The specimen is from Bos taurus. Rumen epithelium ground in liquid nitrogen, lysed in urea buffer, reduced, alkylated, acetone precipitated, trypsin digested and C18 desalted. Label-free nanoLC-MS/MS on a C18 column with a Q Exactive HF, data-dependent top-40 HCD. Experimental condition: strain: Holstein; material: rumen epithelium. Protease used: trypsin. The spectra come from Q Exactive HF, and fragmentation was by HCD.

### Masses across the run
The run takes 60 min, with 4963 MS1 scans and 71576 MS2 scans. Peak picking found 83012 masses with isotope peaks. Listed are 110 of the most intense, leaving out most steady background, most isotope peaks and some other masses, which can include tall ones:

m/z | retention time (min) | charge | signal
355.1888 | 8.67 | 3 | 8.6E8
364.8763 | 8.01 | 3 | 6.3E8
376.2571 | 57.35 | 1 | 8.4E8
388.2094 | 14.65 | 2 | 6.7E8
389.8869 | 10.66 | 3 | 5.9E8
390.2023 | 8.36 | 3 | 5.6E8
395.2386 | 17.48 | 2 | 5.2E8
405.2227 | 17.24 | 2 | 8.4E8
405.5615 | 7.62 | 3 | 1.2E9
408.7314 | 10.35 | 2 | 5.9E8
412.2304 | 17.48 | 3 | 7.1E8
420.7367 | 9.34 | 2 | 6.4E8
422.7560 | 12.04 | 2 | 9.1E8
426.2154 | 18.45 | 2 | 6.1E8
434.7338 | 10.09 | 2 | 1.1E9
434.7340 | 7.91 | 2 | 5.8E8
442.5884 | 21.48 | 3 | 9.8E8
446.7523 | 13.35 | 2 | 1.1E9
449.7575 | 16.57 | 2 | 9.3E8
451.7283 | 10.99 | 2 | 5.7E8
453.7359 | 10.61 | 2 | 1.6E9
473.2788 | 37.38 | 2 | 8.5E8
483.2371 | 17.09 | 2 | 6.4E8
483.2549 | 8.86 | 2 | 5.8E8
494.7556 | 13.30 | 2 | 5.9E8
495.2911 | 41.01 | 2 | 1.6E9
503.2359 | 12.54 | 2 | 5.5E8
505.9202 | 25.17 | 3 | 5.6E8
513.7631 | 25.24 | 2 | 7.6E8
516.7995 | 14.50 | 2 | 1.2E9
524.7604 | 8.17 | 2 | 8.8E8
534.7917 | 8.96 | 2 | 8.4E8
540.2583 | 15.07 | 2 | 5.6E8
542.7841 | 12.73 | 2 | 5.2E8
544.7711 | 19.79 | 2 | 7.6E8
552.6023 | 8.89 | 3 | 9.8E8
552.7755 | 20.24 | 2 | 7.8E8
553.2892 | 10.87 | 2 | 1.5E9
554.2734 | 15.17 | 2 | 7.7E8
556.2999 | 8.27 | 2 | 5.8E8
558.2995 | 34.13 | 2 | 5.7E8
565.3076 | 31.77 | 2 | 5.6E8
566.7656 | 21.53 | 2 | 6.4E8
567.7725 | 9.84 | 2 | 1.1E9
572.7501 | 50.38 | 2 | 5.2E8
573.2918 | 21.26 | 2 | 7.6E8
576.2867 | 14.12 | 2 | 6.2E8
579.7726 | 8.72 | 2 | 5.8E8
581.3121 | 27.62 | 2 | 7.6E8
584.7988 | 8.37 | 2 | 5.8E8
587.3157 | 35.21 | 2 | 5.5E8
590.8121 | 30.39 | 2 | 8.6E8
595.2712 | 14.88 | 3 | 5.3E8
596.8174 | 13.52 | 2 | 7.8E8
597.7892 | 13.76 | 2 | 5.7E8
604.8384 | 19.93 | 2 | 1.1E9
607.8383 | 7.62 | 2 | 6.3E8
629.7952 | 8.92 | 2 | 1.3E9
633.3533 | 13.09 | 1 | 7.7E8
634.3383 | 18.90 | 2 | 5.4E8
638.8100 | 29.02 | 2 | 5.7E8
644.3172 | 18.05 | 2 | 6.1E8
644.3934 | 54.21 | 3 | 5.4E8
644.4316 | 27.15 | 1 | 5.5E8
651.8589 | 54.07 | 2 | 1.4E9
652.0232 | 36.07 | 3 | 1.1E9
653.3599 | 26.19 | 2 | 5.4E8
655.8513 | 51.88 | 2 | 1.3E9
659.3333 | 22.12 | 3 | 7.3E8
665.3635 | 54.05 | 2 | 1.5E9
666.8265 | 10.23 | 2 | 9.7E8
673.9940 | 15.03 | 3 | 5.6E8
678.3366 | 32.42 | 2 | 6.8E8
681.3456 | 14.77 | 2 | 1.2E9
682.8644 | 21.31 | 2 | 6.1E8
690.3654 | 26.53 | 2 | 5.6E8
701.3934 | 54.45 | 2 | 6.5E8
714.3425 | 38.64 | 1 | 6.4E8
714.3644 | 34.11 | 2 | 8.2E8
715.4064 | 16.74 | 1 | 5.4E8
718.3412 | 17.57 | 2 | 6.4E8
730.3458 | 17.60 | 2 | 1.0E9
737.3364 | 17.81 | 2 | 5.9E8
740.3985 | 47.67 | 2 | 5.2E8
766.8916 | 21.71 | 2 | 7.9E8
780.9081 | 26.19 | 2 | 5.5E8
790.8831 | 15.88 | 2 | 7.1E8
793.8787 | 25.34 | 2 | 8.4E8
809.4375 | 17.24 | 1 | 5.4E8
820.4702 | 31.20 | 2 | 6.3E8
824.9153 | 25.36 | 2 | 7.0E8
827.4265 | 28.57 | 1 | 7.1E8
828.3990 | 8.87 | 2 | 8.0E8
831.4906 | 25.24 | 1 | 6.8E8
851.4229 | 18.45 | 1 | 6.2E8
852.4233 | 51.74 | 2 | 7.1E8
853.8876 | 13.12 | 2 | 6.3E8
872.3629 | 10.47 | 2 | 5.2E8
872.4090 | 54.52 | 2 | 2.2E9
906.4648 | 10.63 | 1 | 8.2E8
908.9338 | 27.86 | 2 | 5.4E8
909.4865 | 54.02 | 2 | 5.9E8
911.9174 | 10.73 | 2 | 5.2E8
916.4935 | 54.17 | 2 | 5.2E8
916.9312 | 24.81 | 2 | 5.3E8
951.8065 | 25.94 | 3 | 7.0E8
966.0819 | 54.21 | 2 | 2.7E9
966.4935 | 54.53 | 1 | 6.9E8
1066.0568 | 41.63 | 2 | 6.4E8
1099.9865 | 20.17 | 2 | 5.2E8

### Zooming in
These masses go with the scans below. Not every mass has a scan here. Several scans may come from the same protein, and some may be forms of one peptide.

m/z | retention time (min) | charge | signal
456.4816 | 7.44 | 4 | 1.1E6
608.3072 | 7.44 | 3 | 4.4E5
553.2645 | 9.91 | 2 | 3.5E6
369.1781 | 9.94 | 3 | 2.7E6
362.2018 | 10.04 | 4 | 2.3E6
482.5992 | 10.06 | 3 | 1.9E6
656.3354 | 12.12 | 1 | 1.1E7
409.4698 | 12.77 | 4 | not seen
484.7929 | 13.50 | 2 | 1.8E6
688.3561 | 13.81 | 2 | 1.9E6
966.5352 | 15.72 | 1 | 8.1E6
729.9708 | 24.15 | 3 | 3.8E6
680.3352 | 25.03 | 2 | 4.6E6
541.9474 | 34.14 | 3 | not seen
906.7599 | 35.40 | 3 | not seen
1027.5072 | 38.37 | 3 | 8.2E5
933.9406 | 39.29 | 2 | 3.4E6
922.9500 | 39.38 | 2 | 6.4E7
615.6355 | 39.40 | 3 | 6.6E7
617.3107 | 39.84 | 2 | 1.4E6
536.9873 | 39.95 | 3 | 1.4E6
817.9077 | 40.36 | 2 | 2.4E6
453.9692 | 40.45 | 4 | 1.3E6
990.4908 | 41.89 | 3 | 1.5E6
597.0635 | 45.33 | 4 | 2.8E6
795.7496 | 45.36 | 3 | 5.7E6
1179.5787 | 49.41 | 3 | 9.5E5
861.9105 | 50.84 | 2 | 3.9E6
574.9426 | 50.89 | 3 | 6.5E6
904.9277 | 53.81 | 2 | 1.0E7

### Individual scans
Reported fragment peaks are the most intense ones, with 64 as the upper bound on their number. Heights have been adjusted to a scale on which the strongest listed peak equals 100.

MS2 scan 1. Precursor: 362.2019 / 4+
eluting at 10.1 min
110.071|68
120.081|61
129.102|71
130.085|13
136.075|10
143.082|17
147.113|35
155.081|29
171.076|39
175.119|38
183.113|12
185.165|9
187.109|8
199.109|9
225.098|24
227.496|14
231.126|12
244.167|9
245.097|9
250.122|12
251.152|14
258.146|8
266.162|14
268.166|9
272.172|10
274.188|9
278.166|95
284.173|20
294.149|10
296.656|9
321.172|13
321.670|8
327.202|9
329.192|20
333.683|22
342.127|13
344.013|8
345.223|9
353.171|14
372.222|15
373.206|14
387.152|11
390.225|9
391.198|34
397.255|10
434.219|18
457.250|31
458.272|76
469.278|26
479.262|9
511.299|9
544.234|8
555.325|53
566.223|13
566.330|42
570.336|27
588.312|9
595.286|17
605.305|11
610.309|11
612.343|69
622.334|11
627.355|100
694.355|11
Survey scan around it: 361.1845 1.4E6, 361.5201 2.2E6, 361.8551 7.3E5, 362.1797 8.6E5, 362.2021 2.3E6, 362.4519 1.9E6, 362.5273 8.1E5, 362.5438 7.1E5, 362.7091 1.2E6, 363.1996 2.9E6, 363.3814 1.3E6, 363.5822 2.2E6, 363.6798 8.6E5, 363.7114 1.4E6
Putative IDs:
#1 AKHEEVLQNLHK (0.90)
Fragment annotation:
- 147.113: y1
- 284.173: y2
- 397.255: y3
- 511.299: y4
- 595.286: b5
- 694.355: b6
- 129.102: y1-H2O
- 130.085: y1-NH3
- 266.162: y2-H2O
- 622.334: y5-NH3
- 183.113: b2-NH3
- 110.071: imm H

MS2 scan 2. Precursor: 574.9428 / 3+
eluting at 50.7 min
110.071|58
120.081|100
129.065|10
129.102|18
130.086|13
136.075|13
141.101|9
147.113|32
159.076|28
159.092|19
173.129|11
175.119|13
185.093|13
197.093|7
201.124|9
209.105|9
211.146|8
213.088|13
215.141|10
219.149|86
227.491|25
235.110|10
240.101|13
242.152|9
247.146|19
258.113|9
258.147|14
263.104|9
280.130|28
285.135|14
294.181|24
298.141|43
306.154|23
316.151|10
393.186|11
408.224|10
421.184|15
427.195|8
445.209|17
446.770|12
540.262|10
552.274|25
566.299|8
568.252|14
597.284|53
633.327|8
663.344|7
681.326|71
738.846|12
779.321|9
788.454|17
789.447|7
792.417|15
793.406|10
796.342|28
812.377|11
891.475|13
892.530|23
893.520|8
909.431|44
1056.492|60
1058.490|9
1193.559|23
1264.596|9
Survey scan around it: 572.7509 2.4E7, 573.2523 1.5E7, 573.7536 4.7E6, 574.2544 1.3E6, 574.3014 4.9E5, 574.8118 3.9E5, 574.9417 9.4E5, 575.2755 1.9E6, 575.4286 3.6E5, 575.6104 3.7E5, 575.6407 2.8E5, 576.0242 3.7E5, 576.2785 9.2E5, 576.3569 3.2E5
Putative IDs:
#1 VFDPAHFLDESGNFK (0.99)
Fragment annotation:
- 147.113: y1
- 294.181: y2
- 408.224: y3
- 552.274: y5
- 681.326: y6
- 796.342: y7
- 909.431: y8
- 1056.492: y9
- 1193.559: y10
- 597.284: y10(2+)
- 1264.596: y11
- 738.846: y13(2+)
- 812.377: y14(2+)
- 247.146: b2
- 129.102: y1-H2O
- 130.086: y1-NH3
- 779.321: y7-NH3
- 219.149: a2
- 185.093: internal-DP-CO
- 209.105: internal-AH
- 213.088: internal-DP
- 235.110: internal-FD-CO
- 263.104: internal-FD
- 285.135: internal-HF
- 306.154: internal-PAH
- 421.184: internal-DPAH
- 110.071: imm H
- 120.081: imm F

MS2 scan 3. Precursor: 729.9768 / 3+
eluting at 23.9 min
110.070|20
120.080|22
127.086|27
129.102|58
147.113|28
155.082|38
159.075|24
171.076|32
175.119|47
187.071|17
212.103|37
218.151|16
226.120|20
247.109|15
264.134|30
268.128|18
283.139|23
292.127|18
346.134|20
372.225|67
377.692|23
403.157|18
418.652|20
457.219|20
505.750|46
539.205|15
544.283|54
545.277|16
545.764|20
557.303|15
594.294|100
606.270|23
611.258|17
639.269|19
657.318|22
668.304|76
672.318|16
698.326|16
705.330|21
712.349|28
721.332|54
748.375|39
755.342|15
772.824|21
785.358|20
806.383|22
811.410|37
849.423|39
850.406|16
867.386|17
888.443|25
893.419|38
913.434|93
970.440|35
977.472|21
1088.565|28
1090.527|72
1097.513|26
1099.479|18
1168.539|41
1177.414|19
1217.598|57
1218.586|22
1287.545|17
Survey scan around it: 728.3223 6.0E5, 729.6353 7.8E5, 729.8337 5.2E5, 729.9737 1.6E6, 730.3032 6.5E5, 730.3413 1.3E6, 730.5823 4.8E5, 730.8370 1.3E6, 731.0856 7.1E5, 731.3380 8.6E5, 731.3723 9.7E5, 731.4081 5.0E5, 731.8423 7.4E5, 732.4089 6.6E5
Putative IDs:
#1 NPAVMMGAEGMEGGASGNQHSR (0.90)
Fragment annotation:
- 175.119: y1
- 264.134: y4(2+)
- 698.326: y6
- 785.358: y7
- 913.434: y9
- 457.219: y9(2+)
- 970.440: y10
- 1099.479: y11
- 1287.545: y13
- 772.824: y16(2+)
- 212.103: b2
- 283.139: b3
- 110.070: imm H

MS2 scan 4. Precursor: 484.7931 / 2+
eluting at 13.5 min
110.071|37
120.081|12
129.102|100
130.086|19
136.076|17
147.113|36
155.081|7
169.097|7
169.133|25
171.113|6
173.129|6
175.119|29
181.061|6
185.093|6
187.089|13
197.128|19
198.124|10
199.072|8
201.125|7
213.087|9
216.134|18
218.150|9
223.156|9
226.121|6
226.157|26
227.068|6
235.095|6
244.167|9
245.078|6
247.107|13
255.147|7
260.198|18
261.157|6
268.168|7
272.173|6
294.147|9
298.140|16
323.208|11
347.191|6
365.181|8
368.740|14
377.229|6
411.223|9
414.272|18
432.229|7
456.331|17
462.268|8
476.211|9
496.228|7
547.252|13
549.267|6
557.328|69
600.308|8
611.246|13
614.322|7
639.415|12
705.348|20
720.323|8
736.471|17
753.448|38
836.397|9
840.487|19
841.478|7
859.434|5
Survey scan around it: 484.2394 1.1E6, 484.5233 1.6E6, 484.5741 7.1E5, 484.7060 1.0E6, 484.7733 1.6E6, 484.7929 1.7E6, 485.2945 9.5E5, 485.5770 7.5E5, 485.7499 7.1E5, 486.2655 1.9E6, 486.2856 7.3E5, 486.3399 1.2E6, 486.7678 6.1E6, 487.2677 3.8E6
Putative IDs:
#1 KSPVPAELK (0.99)
Fragment annotation:
- 147.113: y1
- 260.198: y2
- 557.328: y5
- 753.448: y7
- 377.229: y7(2+)
- 840.487: y8
- 216.134: b2
- 129.102: y1-H2O
- 130.086: y1-NH3
- 198.124: b2-H2O
- 268.168: internal-VPA
- 298.140: internal-PAE
- 411.223: internal-PAEL
Probable co-eluting peptide: SGPKPFSASKPDPPKPVAK (4+, m/z 484.52): y2 218.150, y4 414.272, y6 639.415, y7 736.471, b9 859.434

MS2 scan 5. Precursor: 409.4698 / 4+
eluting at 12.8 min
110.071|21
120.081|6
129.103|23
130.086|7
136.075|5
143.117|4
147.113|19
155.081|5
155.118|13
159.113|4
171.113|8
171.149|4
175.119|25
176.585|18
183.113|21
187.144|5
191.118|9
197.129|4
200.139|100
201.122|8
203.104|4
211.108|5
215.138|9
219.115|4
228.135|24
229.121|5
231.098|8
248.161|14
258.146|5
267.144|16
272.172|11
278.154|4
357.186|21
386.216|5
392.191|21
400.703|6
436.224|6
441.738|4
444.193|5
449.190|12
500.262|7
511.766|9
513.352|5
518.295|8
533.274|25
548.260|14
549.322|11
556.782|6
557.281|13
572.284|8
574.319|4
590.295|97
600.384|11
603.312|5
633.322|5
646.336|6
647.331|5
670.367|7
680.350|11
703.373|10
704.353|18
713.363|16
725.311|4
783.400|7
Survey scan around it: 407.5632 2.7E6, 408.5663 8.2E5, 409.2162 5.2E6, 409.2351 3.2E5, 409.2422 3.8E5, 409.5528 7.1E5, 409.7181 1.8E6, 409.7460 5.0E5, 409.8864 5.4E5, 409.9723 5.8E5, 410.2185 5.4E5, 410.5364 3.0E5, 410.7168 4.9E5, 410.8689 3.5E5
Putative IDs:
#1 VKEHQATLDINNPR (0.90)
Fragment annotation:
- 175.119: y1
- 272.172: y2
- 386.216: y3
- 500.262: y4
- 704.353: y12(2+)
- 511.766: b9(2+)
- 110.071: imm H

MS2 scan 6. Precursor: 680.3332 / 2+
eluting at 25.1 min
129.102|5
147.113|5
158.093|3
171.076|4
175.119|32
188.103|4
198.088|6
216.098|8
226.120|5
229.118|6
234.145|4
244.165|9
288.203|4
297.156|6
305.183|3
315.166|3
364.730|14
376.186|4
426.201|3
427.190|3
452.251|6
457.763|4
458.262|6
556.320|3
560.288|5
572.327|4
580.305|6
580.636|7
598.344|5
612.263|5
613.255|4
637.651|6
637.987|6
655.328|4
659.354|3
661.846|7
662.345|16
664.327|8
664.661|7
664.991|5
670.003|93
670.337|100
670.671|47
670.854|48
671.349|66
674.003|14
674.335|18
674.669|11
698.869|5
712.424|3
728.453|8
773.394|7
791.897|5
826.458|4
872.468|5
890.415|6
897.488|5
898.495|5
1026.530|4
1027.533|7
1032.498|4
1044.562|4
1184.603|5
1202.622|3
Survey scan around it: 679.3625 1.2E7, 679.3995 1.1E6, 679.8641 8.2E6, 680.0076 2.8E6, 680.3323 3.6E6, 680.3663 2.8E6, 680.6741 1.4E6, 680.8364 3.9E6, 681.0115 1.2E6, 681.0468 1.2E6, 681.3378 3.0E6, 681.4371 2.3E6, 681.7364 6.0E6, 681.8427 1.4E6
Putative IDs: no reliable match

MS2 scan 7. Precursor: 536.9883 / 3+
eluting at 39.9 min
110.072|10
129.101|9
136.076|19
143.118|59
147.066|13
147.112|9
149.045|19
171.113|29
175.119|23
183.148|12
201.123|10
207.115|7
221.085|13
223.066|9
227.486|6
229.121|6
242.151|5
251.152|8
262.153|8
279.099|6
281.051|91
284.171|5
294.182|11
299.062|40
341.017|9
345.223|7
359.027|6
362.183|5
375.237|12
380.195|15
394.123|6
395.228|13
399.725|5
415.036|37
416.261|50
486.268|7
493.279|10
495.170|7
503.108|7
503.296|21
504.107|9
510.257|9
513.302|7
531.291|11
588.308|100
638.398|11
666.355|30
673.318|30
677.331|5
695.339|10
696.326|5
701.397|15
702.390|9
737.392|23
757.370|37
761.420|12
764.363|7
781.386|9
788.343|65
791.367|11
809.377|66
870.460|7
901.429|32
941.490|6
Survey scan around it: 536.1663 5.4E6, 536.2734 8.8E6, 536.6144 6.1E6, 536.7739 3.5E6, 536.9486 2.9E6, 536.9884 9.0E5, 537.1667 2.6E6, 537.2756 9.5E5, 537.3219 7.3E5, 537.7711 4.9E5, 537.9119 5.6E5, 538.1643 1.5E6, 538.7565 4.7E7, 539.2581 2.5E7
Putative IDs:
#1 KIQLYDPILQIHK (0.90)
Fragment annotation:
- 147.112: y1
- 284.171: y2
- 638.398: y5
- 761.420: b6
- 129.101: y1-H2O
- 416.261: y7-NH3(2+)
- 110.072: imm H
- 136.076: imm Y
Probable co-eluting peptide: GLIDYDTFK (2+, m/z 536.27): b2 171.113, y2 294.182, y3 395.228, y4 510.257, y5 673.318, y6 788.343, y7 901.429

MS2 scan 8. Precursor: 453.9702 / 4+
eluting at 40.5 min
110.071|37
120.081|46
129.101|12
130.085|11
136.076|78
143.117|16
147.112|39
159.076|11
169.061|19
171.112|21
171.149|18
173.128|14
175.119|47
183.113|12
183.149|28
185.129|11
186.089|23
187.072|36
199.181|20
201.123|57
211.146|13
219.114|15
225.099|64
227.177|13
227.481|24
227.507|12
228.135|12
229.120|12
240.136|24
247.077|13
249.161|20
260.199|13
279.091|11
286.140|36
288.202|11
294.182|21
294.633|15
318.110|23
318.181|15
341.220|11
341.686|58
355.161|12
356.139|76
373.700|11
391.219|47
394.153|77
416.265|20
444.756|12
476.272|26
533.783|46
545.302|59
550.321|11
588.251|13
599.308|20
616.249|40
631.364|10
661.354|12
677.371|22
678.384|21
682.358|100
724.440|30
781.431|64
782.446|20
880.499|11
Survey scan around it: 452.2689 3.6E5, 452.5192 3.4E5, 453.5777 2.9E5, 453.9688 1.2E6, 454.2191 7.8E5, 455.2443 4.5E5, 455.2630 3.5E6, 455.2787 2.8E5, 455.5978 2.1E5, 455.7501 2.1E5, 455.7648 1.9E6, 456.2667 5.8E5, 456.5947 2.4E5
Putative IDs:
#1 SHMPYMDAVVHEIQR (0.99)
Fragment annotation:
- 175.119: y1
- 416.265: y3
- 545.302: y4
- 682.358: y5
- 341.686: y5(2+)
- 781.431: y6
- 391.219: y6(2+)
- 880.499: y7
- 476.272: y8(2+)
- 533.783: y9(2+)
- 599.308: y10(2+)
- 225.099: b2
- 356.139: b3
- 616.249: b5
- 143.117: internal-AV-CO
- 159.076: internal-DA-CO
- 171.112: internal-AV
- 187.072: internal-DA
- 286.140: internal-DAV
- 318.110: internal-MDA
- 110.071: imm H
- 136.076: imm Y

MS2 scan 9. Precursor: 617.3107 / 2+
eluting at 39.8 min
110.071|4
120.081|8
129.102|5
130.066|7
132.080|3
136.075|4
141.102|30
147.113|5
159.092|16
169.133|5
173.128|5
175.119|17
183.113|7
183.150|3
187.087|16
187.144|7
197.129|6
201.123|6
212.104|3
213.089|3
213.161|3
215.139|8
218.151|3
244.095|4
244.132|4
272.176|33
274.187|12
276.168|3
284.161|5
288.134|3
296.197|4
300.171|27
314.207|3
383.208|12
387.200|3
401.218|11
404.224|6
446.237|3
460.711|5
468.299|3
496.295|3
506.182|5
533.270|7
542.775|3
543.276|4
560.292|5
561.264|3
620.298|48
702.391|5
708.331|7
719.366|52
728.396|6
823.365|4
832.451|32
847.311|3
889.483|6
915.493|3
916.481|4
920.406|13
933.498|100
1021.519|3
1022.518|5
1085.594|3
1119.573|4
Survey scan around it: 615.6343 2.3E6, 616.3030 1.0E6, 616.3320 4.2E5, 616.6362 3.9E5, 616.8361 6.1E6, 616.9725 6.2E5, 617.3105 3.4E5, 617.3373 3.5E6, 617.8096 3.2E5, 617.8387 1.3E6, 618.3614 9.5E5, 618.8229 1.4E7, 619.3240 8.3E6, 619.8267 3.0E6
Putative IDs:
#1 VTLPDFN[Deamidated]GDVR (0.99)
Fragment annotation:
- 175.119: y1
- 274.187: y2
- 446.237: y4
- 561.264: y5
- 708.331: y6
- 823.365: y7
- 920.406: y8
- 460.711: y8(2+)
- 201.123: b2
- 314.207: b3
- 183.113: b2-H2O
- 296.197: b3-H2O
- 173.128: a2
- 120.081: imm F

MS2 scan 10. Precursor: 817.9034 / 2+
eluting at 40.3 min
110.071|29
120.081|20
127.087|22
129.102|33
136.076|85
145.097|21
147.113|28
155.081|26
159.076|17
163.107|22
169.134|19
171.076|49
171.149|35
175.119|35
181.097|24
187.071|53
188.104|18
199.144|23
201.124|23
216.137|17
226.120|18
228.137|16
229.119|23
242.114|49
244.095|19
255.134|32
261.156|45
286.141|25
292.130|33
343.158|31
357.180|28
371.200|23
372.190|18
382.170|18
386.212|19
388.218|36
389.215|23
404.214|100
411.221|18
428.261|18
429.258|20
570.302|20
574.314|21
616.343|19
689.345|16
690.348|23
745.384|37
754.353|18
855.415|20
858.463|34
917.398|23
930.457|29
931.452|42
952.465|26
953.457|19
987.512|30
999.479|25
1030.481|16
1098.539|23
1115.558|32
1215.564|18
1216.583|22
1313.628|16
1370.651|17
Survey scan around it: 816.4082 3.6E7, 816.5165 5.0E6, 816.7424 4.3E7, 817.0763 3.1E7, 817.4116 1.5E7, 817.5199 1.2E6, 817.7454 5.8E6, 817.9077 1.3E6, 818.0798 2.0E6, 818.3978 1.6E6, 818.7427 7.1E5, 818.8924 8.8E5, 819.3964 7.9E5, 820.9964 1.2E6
Putative IDs:
#1 LDYQQEIENLQNK (0.99)
Fragment annotation:
- 147.113: y1
- 261.156: y2
- 389.215: y3
- 616.343: y5
- 745.384: y6
- 858.463: y7
- 987.512: y8
- 229.119: b2
- 129.102: y1-H2O
- 372.190: y3-NH3
- 1098.539: y9-NH3
- 201.124: a2
- 357.180: internal-IEN
- 136.076: imm Y

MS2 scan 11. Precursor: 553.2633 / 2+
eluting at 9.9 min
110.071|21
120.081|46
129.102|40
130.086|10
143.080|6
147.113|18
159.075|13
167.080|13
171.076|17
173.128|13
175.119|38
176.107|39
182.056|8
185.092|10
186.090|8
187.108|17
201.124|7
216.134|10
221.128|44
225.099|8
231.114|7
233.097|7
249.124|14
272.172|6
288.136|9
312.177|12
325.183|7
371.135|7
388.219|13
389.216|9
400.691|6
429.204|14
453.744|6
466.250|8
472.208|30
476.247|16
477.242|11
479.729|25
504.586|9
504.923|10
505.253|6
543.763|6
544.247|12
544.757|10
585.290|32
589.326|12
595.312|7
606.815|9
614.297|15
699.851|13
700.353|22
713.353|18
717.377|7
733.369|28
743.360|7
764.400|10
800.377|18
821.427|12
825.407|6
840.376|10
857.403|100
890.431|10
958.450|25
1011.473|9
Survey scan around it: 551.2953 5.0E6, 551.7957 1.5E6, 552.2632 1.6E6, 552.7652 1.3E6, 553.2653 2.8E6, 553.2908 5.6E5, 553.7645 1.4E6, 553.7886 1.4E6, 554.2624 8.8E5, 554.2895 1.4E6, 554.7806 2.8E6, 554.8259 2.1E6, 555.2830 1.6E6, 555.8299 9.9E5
Putative IDs:
#1 FTGSQIC[Carbamidomethyl]HR (0.99)
Fragment annotation:
- 175.119: y1
- 312.177: y2
- 472.208: y3
- 585.290: y4
- 713.353: y5
- 800.377: y6
- 400.691: y6(2+)
- 857.403: y7
- 429.204: y7(2+)
- 958.450: y8
- 479.729: y8(2+)
- 249.124: b2
- 840.376: y7-NH3
- 231.114: b2-H2O
- 288.136: b3-H2O
- 221.128: a2
- 159.075: internal-TG
- 110.071: imm H
- 120.081: imm F

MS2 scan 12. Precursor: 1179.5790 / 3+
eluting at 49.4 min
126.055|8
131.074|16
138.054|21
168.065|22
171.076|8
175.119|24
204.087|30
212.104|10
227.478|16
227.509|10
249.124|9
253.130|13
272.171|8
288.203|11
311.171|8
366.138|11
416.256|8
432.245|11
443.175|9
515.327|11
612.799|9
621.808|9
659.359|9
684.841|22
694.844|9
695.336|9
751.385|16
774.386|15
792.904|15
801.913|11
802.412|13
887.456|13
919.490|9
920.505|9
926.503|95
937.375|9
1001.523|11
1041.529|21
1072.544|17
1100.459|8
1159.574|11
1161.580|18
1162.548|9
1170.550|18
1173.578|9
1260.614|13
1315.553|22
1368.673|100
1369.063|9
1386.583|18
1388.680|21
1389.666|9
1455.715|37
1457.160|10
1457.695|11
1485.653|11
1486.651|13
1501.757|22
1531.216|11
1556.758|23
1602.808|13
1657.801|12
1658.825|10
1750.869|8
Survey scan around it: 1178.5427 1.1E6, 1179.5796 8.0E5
Putative IDs:
#1 KGTLGAMDLGGASTQITFETTSPTEDPANEVQLR as its M+1 isotope (0.99)
Fragment annotation:
- 175.119: y1
- 288.203: y2
- 416.256: y3
- 515.327: y4
- 926.503: y8
- 1041.529: y9
- 1368.673: y12
- 684.841: y12(2+)
- 1455.715: y13
- 1556.758: y14
- 1657.801: y15
- 659.359: b7
- 774.386: b8
- 887.456: b9
- 1001.523: b11
- 1072.544: b12
- 1159.574: b13
- 1260.614: b14
- 1388.680: b15
- 694.844: b15(2+)
- 1501.757: b16
- 751.385: b16(2+)
- 1602.808: b17
- 801.913: b17(2+)
- 1389.666: b28(2+)
- 1531.216: y29-H2O(2+)
- 621.808: b14-H2O(2+)
- 792.904: b17-H2O(2+)
- 1173.578: prec-NH3(3+)
- 249.124: internal-TF
- 443.175: internal-PTED
- 802.412: b17(2+) isotope

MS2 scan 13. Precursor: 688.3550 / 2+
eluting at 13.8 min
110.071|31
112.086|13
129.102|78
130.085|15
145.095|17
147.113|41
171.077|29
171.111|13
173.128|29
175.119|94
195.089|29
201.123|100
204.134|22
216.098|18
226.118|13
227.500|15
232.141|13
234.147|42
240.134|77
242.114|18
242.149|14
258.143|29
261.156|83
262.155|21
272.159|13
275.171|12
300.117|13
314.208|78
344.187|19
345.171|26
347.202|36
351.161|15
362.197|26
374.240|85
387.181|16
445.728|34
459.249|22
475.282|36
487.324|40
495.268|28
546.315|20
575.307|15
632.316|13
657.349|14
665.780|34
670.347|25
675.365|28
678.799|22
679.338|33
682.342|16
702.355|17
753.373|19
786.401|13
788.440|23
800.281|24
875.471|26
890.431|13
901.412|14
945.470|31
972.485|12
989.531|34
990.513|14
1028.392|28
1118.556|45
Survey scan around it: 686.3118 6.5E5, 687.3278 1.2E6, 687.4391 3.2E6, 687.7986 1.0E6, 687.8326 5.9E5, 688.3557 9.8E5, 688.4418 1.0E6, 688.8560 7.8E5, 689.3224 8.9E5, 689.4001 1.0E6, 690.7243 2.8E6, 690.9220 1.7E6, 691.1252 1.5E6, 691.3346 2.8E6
Putative IDs:
#1 EKENSLEAIQSK (0.99)
Fragment annotation:
- 147.113: y1
- 234.147: y2
- 362.197: y3
- 475.282: y4
- 546.315: y5
- 675.365: y6
- 788.440: y7
- 875.471: y8
- 989.531: y9
- 495.268: y9(2+)
- 1118.556: y10
- 258.143: b2
- 387.181: b3
- 901.412: b8
- 129.102: y1-H2O
- 130.085: y1-NH3
- 344.187: y3-H2O
- 345.171: y3-NH3
- 657.349: y6-H2O
- 972.485: y9-NH3
- 240.134: b2-H2O
- 679.338: prec-H2O(2+)

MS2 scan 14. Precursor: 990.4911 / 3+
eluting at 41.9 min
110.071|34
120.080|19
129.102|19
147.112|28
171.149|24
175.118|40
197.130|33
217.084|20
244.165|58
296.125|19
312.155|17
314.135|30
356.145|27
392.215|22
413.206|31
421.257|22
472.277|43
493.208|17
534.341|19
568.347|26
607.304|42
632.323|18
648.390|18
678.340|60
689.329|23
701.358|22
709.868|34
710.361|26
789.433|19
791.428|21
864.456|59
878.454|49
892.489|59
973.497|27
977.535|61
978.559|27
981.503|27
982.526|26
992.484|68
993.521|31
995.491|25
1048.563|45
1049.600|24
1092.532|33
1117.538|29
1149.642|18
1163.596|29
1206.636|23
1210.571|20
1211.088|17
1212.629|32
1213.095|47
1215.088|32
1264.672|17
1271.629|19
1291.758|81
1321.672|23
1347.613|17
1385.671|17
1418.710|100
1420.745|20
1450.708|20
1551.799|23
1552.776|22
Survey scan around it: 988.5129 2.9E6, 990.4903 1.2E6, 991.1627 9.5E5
Putative IDs:
#1 HGIILNSEIATN[Deamidated]GETPDTLNSIASQGSTK (0.90)
Fragment annotation:
- 147.112: y1
- 392.215: y4
- 607.304: y6
- 678.340: y7
- 791.428: y8
- 878.454: y9
- 992.484: y10
- 1206.636: y12
- 1418.710: y14
- 709.868: y14(2+)
- 421.257: b4
- 534.341: b5
- 648.390: b6
- 864.456: b8
- 977.535: b9
- 1048.563: b10
- 1149.642: b11
- 1264.672: b12
- 1321.672: b13
- 1450.708: b14
- 129.102: y1-H2O
- 701.358: y14-NH3(2+)
- 296.125: internal-TPD-H2O
- 314.135: internal-TPD
- 110.071: imm H

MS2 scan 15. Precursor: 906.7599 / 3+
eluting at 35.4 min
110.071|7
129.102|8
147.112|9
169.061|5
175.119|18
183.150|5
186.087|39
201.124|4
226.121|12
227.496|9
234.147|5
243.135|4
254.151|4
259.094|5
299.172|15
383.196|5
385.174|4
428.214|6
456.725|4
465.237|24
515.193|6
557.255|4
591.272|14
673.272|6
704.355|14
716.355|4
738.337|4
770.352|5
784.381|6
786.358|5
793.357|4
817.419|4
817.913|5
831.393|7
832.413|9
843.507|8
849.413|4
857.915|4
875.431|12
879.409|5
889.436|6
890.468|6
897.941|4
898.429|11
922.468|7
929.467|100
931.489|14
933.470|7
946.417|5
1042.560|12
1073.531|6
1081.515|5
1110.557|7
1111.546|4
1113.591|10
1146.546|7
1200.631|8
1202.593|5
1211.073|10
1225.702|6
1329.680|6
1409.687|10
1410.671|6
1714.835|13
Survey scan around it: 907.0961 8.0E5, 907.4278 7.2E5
Putative IDs:
#1 ANLEEMSTKPC[Carbamidomethyl]QESALPQISEAER (0.99)
Fragment annotation:
- 175.119: y1
- 591.272: y5
- 704.355: y6
- 832.413: y7
- 929.467: y8
- 465.237: y8(2+)
- 1042.560: y9
- 1113.591: y10
- 1200.631: y11
- 1329.680: y12
- 1714.835: y15
- 857.915: y15(2+)
- 1081.515: y19(2+)
- 186.087: b2
- 299.172: b3
- 428.214: b4
- 557.255: b5
- 456.725: y8-NH3(2+)
- 169.061: b2-NH3
- 201.124: internal-IS
- 243.135: internal-LE
- 259.094: internal-EE
- 515.193: internal-PC[Carbamidomethyl]QE

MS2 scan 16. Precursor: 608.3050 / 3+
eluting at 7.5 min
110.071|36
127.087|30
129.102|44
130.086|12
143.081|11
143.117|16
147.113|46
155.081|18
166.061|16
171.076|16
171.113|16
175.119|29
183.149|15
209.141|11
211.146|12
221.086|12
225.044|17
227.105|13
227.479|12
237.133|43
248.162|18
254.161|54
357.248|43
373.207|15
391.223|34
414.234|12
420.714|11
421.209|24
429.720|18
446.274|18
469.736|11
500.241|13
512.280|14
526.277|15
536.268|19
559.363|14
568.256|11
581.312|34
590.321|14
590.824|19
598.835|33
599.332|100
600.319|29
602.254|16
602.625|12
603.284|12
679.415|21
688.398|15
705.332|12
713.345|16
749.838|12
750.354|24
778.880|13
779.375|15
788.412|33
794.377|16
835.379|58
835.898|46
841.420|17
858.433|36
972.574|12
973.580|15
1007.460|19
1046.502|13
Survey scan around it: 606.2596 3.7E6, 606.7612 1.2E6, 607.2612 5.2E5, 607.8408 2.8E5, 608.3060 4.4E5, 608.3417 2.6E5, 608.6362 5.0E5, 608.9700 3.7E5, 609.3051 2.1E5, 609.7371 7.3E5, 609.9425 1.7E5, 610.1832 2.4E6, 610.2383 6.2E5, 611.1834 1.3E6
Putative IDs:
#1 RPHPESSSEQEIGNKK (0.90)
Fragment annotation:
- 147.113: y1
- 446.274: y4
- 559.363: y5
- 688.398: y6
- 254.161: b2
- 391.223: b3
- 1007.460: b9
- 568.256: b10(2+)
- 129.102: y1-H2O
- 130.086: y1-NH3
- 237.133: b2-NH3
- 373.207: b3-H2O
- 602.625: prec-NH3(3+)
- 110.071: imm H

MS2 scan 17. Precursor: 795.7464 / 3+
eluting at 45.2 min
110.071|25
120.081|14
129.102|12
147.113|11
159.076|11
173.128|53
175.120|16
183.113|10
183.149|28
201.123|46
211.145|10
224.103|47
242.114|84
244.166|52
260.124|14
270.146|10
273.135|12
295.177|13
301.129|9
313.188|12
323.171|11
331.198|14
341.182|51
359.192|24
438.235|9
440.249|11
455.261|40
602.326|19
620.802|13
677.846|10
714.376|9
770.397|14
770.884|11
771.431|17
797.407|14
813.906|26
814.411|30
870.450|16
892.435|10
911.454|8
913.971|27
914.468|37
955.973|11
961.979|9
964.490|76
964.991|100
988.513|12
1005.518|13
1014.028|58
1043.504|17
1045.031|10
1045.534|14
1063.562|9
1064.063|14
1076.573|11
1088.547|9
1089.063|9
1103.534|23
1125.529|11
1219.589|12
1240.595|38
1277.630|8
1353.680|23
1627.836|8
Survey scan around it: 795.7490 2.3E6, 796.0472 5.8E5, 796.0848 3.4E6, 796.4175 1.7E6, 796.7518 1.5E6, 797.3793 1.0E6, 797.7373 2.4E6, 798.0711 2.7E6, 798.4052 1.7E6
Putative IDs:
#1 GTTVVTSLSSVLHDEKEFPNPK (0.99)
Fragment annotation:
- 147.113: y1
- 244.166: y2
- 455.261: y4
- 602.326: y5
- 988.513: y8
- 1103.534: y9
- 1240.595: y10
- 620.802: y10(2+)
- 1353.680: y11
- 770.397: y13(2+)
- 813.906: y14(2+)
- 870.450: y15(2+)
- 913.971: y16(2+)
- 964.490: y17(2+)
- 1014.028: y18(2+)
- 1063.562: y19(2+)
- 159.076: b2
- 260.124: b3
- 359.192: b4
- 129.102: y1-H2O
- 438.235: y4-NH3
- 955.973: y17-NH3(2+)
- 242.114: b3-H2O
- 341.182: b4-H2O
- 440.249: b5-H2O
- 1005.518: b19-H2O(2+)
- 331.198: a4
- 173.128: internal-TV-CO
- 183.113: internal-TV-H2O
- 201.123: internal-TV
- 110.071: imm H
- 120.081: imm F
- 814.411: y14(2+) isotope
- 914.468: y16(2+) isotope
- 964.991: y17(2+) isotope
- 1064.063: y19(2+) isotope

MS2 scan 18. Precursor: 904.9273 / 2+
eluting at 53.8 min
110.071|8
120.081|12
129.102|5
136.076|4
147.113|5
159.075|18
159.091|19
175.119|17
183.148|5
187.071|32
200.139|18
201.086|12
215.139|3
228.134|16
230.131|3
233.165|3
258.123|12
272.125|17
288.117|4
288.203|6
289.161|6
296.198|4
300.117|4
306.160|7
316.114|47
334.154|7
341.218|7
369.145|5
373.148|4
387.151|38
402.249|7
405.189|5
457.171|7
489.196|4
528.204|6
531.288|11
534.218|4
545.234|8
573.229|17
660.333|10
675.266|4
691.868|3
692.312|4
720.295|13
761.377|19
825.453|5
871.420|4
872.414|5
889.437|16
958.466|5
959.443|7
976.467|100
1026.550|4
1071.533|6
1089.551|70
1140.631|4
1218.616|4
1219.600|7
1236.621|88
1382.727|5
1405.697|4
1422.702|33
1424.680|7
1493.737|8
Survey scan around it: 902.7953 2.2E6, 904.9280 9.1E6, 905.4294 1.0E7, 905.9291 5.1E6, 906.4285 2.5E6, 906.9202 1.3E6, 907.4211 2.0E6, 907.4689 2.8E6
Putative IDs:
#1 DAEAWFISQTEELNR (0.99)
Fragment annotation:
- 175.119: y1
- 289.161: y2
- 402.249: y3
- 531.288: y4
- 660.333: y5
- 761.377: y6
- 889.437: y7
- 976.467: y8
- 1089.551: y9
- 1236.621: y10
- 1422.702: y11
- 1493.737: y12
- 187.071: b2
- 316.114: b3
- 387.151: b4
- 573.229: b5
- 720.295: b6
- 871.420: y7-H2O
- 872.414: y7-NH3
- 958.466: y8-H2O
- 959.443: y8-NH3
- 1071.533: y9-H2O
- 1218.616: y10-H2O
- 1219.600: y10-NH3
- 159.075: a2
- 288.117: a3
- 545.234: a5
- 200.139: internal-LN-CO
- 201.086: internal-AE
- 228.134: internal-LN
- 258.123: internal-AW
- 272.125: internal-AEA
- 306.160: internal-WF-CO
- 334.154: internal-WF
- 405.189: internal-AWF
- 120.081: imm F
- 159.091: imm W

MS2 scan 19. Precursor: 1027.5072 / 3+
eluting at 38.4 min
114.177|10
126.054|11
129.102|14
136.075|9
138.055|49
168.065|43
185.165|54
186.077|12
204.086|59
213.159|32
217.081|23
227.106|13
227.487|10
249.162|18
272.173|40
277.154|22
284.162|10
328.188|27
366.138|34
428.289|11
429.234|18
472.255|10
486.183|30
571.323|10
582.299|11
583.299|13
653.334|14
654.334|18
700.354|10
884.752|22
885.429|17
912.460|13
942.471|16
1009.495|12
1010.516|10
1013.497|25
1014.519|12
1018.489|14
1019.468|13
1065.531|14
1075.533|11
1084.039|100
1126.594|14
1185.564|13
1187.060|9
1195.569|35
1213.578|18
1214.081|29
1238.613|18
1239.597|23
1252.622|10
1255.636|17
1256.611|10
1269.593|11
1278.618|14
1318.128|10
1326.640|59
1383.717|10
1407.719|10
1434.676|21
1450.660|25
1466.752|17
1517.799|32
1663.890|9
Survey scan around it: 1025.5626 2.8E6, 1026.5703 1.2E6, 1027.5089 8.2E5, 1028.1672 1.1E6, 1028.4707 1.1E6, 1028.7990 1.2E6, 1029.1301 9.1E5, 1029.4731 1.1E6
Putative IDs:
#1 LVDTPEGSDPSAGQDVEKELANQEVAEPR (0.90)
Fragment annotation:
- 272.173: y2
- 472.255: y4
- 571.323: y5
- 700.354: y6
- 942.471: y8
- 1013.497: y9
- 1126.594: y10
- 1255.636: y11
- 1383.717: y12
- 1084.039: y20(2+)
- 1213.578: y23(2+)
- 1326.640: y25(2+)
- 1434.676: y27(2+)
- 213.159: b2
- 328.188: b3
- 429.234: b4
- 277.154: y5-H2O(2+)
- 1238.613: y11-NH3
- 1075.533: y20-NH3(2+)
- 1269.593: y24-NH3(2+)
- 1318.128: y25-NH3(2+)
- 185.165: a2
- 217.081: internal-DT
- 486.183: internal-PEGSD
- 1214.081: y23(2+) isotope

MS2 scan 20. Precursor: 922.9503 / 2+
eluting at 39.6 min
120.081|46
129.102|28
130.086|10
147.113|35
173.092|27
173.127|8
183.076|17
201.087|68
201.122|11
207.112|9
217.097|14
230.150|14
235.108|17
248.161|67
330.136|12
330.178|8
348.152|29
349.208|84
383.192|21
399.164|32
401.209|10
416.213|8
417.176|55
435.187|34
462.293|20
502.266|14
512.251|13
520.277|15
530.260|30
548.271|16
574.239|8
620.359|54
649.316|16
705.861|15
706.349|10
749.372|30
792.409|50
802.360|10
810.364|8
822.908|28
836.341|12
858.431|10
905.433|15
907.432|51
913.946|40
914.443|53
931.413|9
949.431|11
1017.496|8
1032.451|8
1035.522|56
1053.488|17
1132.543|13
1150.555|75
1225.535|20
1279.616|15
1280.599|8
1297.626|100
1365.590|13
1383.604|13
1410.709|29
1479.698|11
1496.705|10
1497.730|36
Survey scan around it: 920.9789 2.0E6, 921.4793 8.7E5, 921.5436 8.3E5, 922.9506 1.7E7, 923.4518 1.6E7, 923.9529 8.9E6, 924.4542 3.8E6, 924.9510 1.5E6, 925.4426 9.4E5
Putative IDs:
#1 EAFSLFDKDGDGTITTK (0.99)
Fragment annotation:
- 147.113: y1
- 248.161: y2
- 349.208: y3
- 462.293: y4
- 620.359: y6
- 792.409: y8
- 907.432: y9
- 1035.522: y10
- 1150.555: y11
- 1297.626: y12
- 649.316: y12(2+)
- 1410.709: y13
- 705.861: y13(2+)
- 1497.730: y14
- 749.372: y14(2+)
- 822.908: y15(2+)
- 858.431: y16(2+)
- 201.087: b2
- 348.152: b3
- 435.187: b4
- 548.271: b5
- 810.364: b7
- 1053.488: b9
- 1225.535: b11
- 1383.604: b13
- 129.102: y1-H2O
- 130.086: y1-NH3
- 230.150: y2-H2O
- 1132.543: y11-H2O
- 1279.616: y12-H2O
- 1280.599: y12-NH3
- 183.076: b2-H2O
- 417.176: b4-H2O
- 530.260: b5-H2O
- 1365.590: b13-H2O
- 173.092: a2
- 520.277: a5
- 913.946: prec-H2O(2+)
- 914.443: prec-NH3(2+)
- 173.127: internal-SL-CO
- 201.122: internal-SL
- 207.112: internal-FS-CO
- 217.097: internal-FS-H2O
- 235.108: internal-FS
- 120.081: imm F

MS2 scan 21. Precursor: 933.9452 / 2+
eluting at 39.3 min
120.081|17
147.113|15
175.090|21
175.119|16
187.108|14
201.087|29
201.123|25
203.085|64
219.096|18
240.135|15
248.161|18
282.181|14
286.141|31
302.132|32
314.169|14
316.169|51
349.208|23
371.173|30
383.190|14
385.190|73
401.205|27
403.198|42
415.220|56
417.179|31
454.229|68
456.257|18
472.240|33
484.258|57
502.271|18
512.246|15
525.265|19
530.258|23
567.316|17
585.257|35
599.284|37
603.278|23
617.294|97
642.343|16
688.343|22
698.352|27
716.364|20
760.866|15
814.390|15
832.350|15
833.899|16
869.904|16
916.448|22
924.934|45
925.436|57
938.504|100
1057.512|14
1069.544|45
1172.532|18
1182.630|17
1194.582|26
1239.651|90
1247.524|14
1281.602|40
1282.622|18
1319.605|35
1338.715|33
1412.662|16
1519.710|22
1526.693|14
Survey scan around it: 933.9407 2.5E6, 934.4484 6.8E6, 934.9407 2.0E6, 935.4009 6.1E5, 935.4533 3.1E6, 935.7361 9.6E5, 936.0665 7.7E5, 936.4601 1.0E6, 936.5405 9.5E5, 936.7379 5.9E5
Compared with scan 20, this peptide measures about 21.99 Da heavier. Shared peaks include scan 20's b2, y1, y2 and y3. Moved by the same mass: scan 20's b11 to 1247.524, y8 to 814.390, y10 to 1057.512, y11 to 1172.532, y12 to 1319.605.
Putative IDs:
#1 EAFSLFDKDGDGTITTK with a sodium ion in place of a proton (+21.982 Da); the site is not settled (0.90)
Fragment annotation:
- 147.113: y1
- 248.161: y2
- 349.208: y3
- 814.390: y8
- 1057.512: y10
- 1172.532: y11
- 1319.605: y12
- 1519.710: y14
- 833.899: y15(2+)
- 201.087: b2
- 1247.524: b11
- 417.179: b4-H2O
- 530.258: b5-H2O
- 924.934: prec-H2O(2+)
- 120.081: imm F
- 925.436: prec-H2O(2+) isotope

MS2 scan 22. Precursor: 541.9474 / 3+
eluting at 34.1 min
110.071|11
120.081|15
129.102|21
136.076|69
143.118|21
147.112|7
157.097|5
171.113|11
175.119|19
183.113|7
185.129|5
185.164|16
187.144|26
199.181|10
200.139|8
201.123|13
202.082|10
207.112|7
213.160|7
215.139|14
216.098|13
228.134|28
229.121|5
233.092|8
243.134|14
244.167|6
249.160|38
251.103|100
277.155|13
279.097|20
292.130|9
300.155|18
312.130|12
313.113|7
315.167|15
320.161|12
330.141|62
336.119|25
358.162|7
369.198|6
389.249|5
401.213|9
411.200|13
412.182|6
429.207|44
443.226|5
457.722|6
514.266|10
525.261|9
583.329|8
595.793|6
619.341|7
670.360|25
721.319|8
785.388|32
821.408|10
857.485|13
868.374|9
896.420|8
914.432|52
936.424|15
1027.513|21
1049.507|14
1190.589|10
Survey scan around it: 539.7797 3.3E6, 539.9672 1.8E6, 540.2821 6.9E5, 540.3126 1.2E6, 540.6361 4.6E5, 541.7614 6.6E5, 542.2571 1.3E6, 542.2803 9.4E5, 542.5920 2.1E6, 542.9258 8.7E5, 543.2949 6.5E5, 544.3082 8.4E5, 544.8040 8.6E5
Putative IDs:
#1 GLGAYIIDSDHLGHR (0.99)
Fragment annotation:
- 175.119: y1
- 369.198: y3
- 619.341: y5
- 821.408: y7
- 411.200: y7(2+)
- 936.424: y8
- 1049.507: y9
- 525.261: y9(2+)
- 171.113: b2
- 228.134: b3
- 143.118: a2
- 200.139: a3
- 292.130: internal-GAY
- 110.071: imm H
- 136.076: imm Y

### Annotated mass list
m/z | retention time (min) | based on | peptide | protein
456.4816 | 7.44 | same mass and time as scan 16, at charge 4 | RPHPESSSEQEIGNKK | PDCD11
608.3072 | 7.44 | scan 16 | RPHPESSSEQEIGNKK | PDCD11
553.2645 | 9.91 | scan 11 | FTGSQIC[Carbamidomethyl]HR | UQCRC1
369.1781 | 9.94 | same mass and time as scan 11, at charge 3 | FTGSQIC[Carbamidomethyl]HR | UQCRC1
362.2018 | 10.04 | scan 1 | AKHEEVLQNLHK | CLIP1
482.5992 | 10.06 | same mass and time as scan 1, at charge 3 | AKHEEVLQNLHK | CLIP1
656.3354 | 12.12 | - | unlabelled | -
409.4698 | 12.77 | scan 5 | VKEHQATLDINNPR | CYP2C90
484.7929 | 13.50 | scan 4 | KSPVPAELK | LRRFIP1
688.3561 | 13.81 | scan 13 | EKENSLEAIQSK | CLIP1
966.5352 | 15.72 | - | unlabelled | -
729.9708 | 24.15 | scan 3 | NPAVMMGAEGMEGGASGNQHSR | HECW2
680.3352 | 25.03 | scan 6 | unlabelled | -
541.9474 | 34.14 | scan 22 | GLGAYIIDSDHLGHR | COASY
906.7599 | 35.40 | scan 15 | ANLEEMSTKPC[Carbamidomethyl]QESALPQISEAER | LRRFIP1
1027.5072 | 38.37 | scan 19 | LVDTPEGSDPSAGQDVEKELANQEVAEPR | LRRFIP1
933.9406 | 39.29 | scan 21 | EAFSLFDKDGDGTITTK + a sodium ion in place of a proton (+21.982 Da) (site open) | CALM
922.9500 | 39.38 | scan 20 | EAFSLFDKDGDGTITTK | CALM
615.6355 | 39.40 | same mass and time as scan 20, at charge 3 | EAFSLFDKDGDGTITTK | CALM
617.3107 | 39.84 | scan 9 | VTLPDFN[Deamidated]GDVR | LBP
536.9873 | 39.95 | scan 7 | KIQLYDPILQIHK | LBP
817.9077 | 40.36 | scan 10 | LDYQQEIENLQNK | CLIP1
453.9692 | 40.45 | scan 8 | SHMPYMDAVVHEIQR | CYP2C90
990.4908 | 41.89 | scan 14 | HGIILNSEIATN[Deamidated]GETPDTLNSIASQGSTK | LRRFIP1
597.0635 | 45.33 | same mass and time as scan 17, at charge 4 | GTTVVTSLSSVLHDEKEFPNPK | CYP2C90
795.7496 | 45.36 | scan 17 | GTTVVTSLSSVLHDEKEFPNPK | CYP2C90
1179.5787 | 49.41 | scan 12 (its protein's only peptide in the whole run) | KGTLGAMDLGGASTQITFETTSPTEDPANEVQLR as its M+1 isotope | ENTPD2 (rests on one peptide)
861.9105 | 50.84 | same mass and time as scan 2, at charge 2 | VFDPAHFLDESGNFK | CYP2C90
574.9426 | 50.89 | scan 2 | VFDPAHFLDESGNFK | CYP2C90
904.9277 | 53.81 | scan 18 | DAEAWFISQTEELNR | KRT19 (or a close relative)

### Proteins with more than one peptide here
- Scans 1, 10 and 13: 3 peptides of CAP-Gly domain containing linker protein 1 (CLIP1, A0A3Q1MMB2). These scans cover residues 657-669, 694-705 and 1027-1038 of its 2215 residues.
- Scans 2, 5, 8 and 17: 4 peptides of unspecific monooxygenase (CYP2C90, A0AAA9TR99). These scans cover residues 248-261, 356-370 and 397-433 of its 503 residues.
- Scans 4, 14, 15 and 19: 4 peptides of LRR binding FLII interacting protein 1 (LRRFIP1, A0A3Q1LK06). These scans cover residues 242-270, 429-452, 503-531 and 628-636 of its 846 residues.
- Scans 7 and 9: 2 peptides of Lipopolysaccharide-binding protein (LBP, Q2TBI0). These scans cover residues 57-67 and 455-467 of its 481 residues.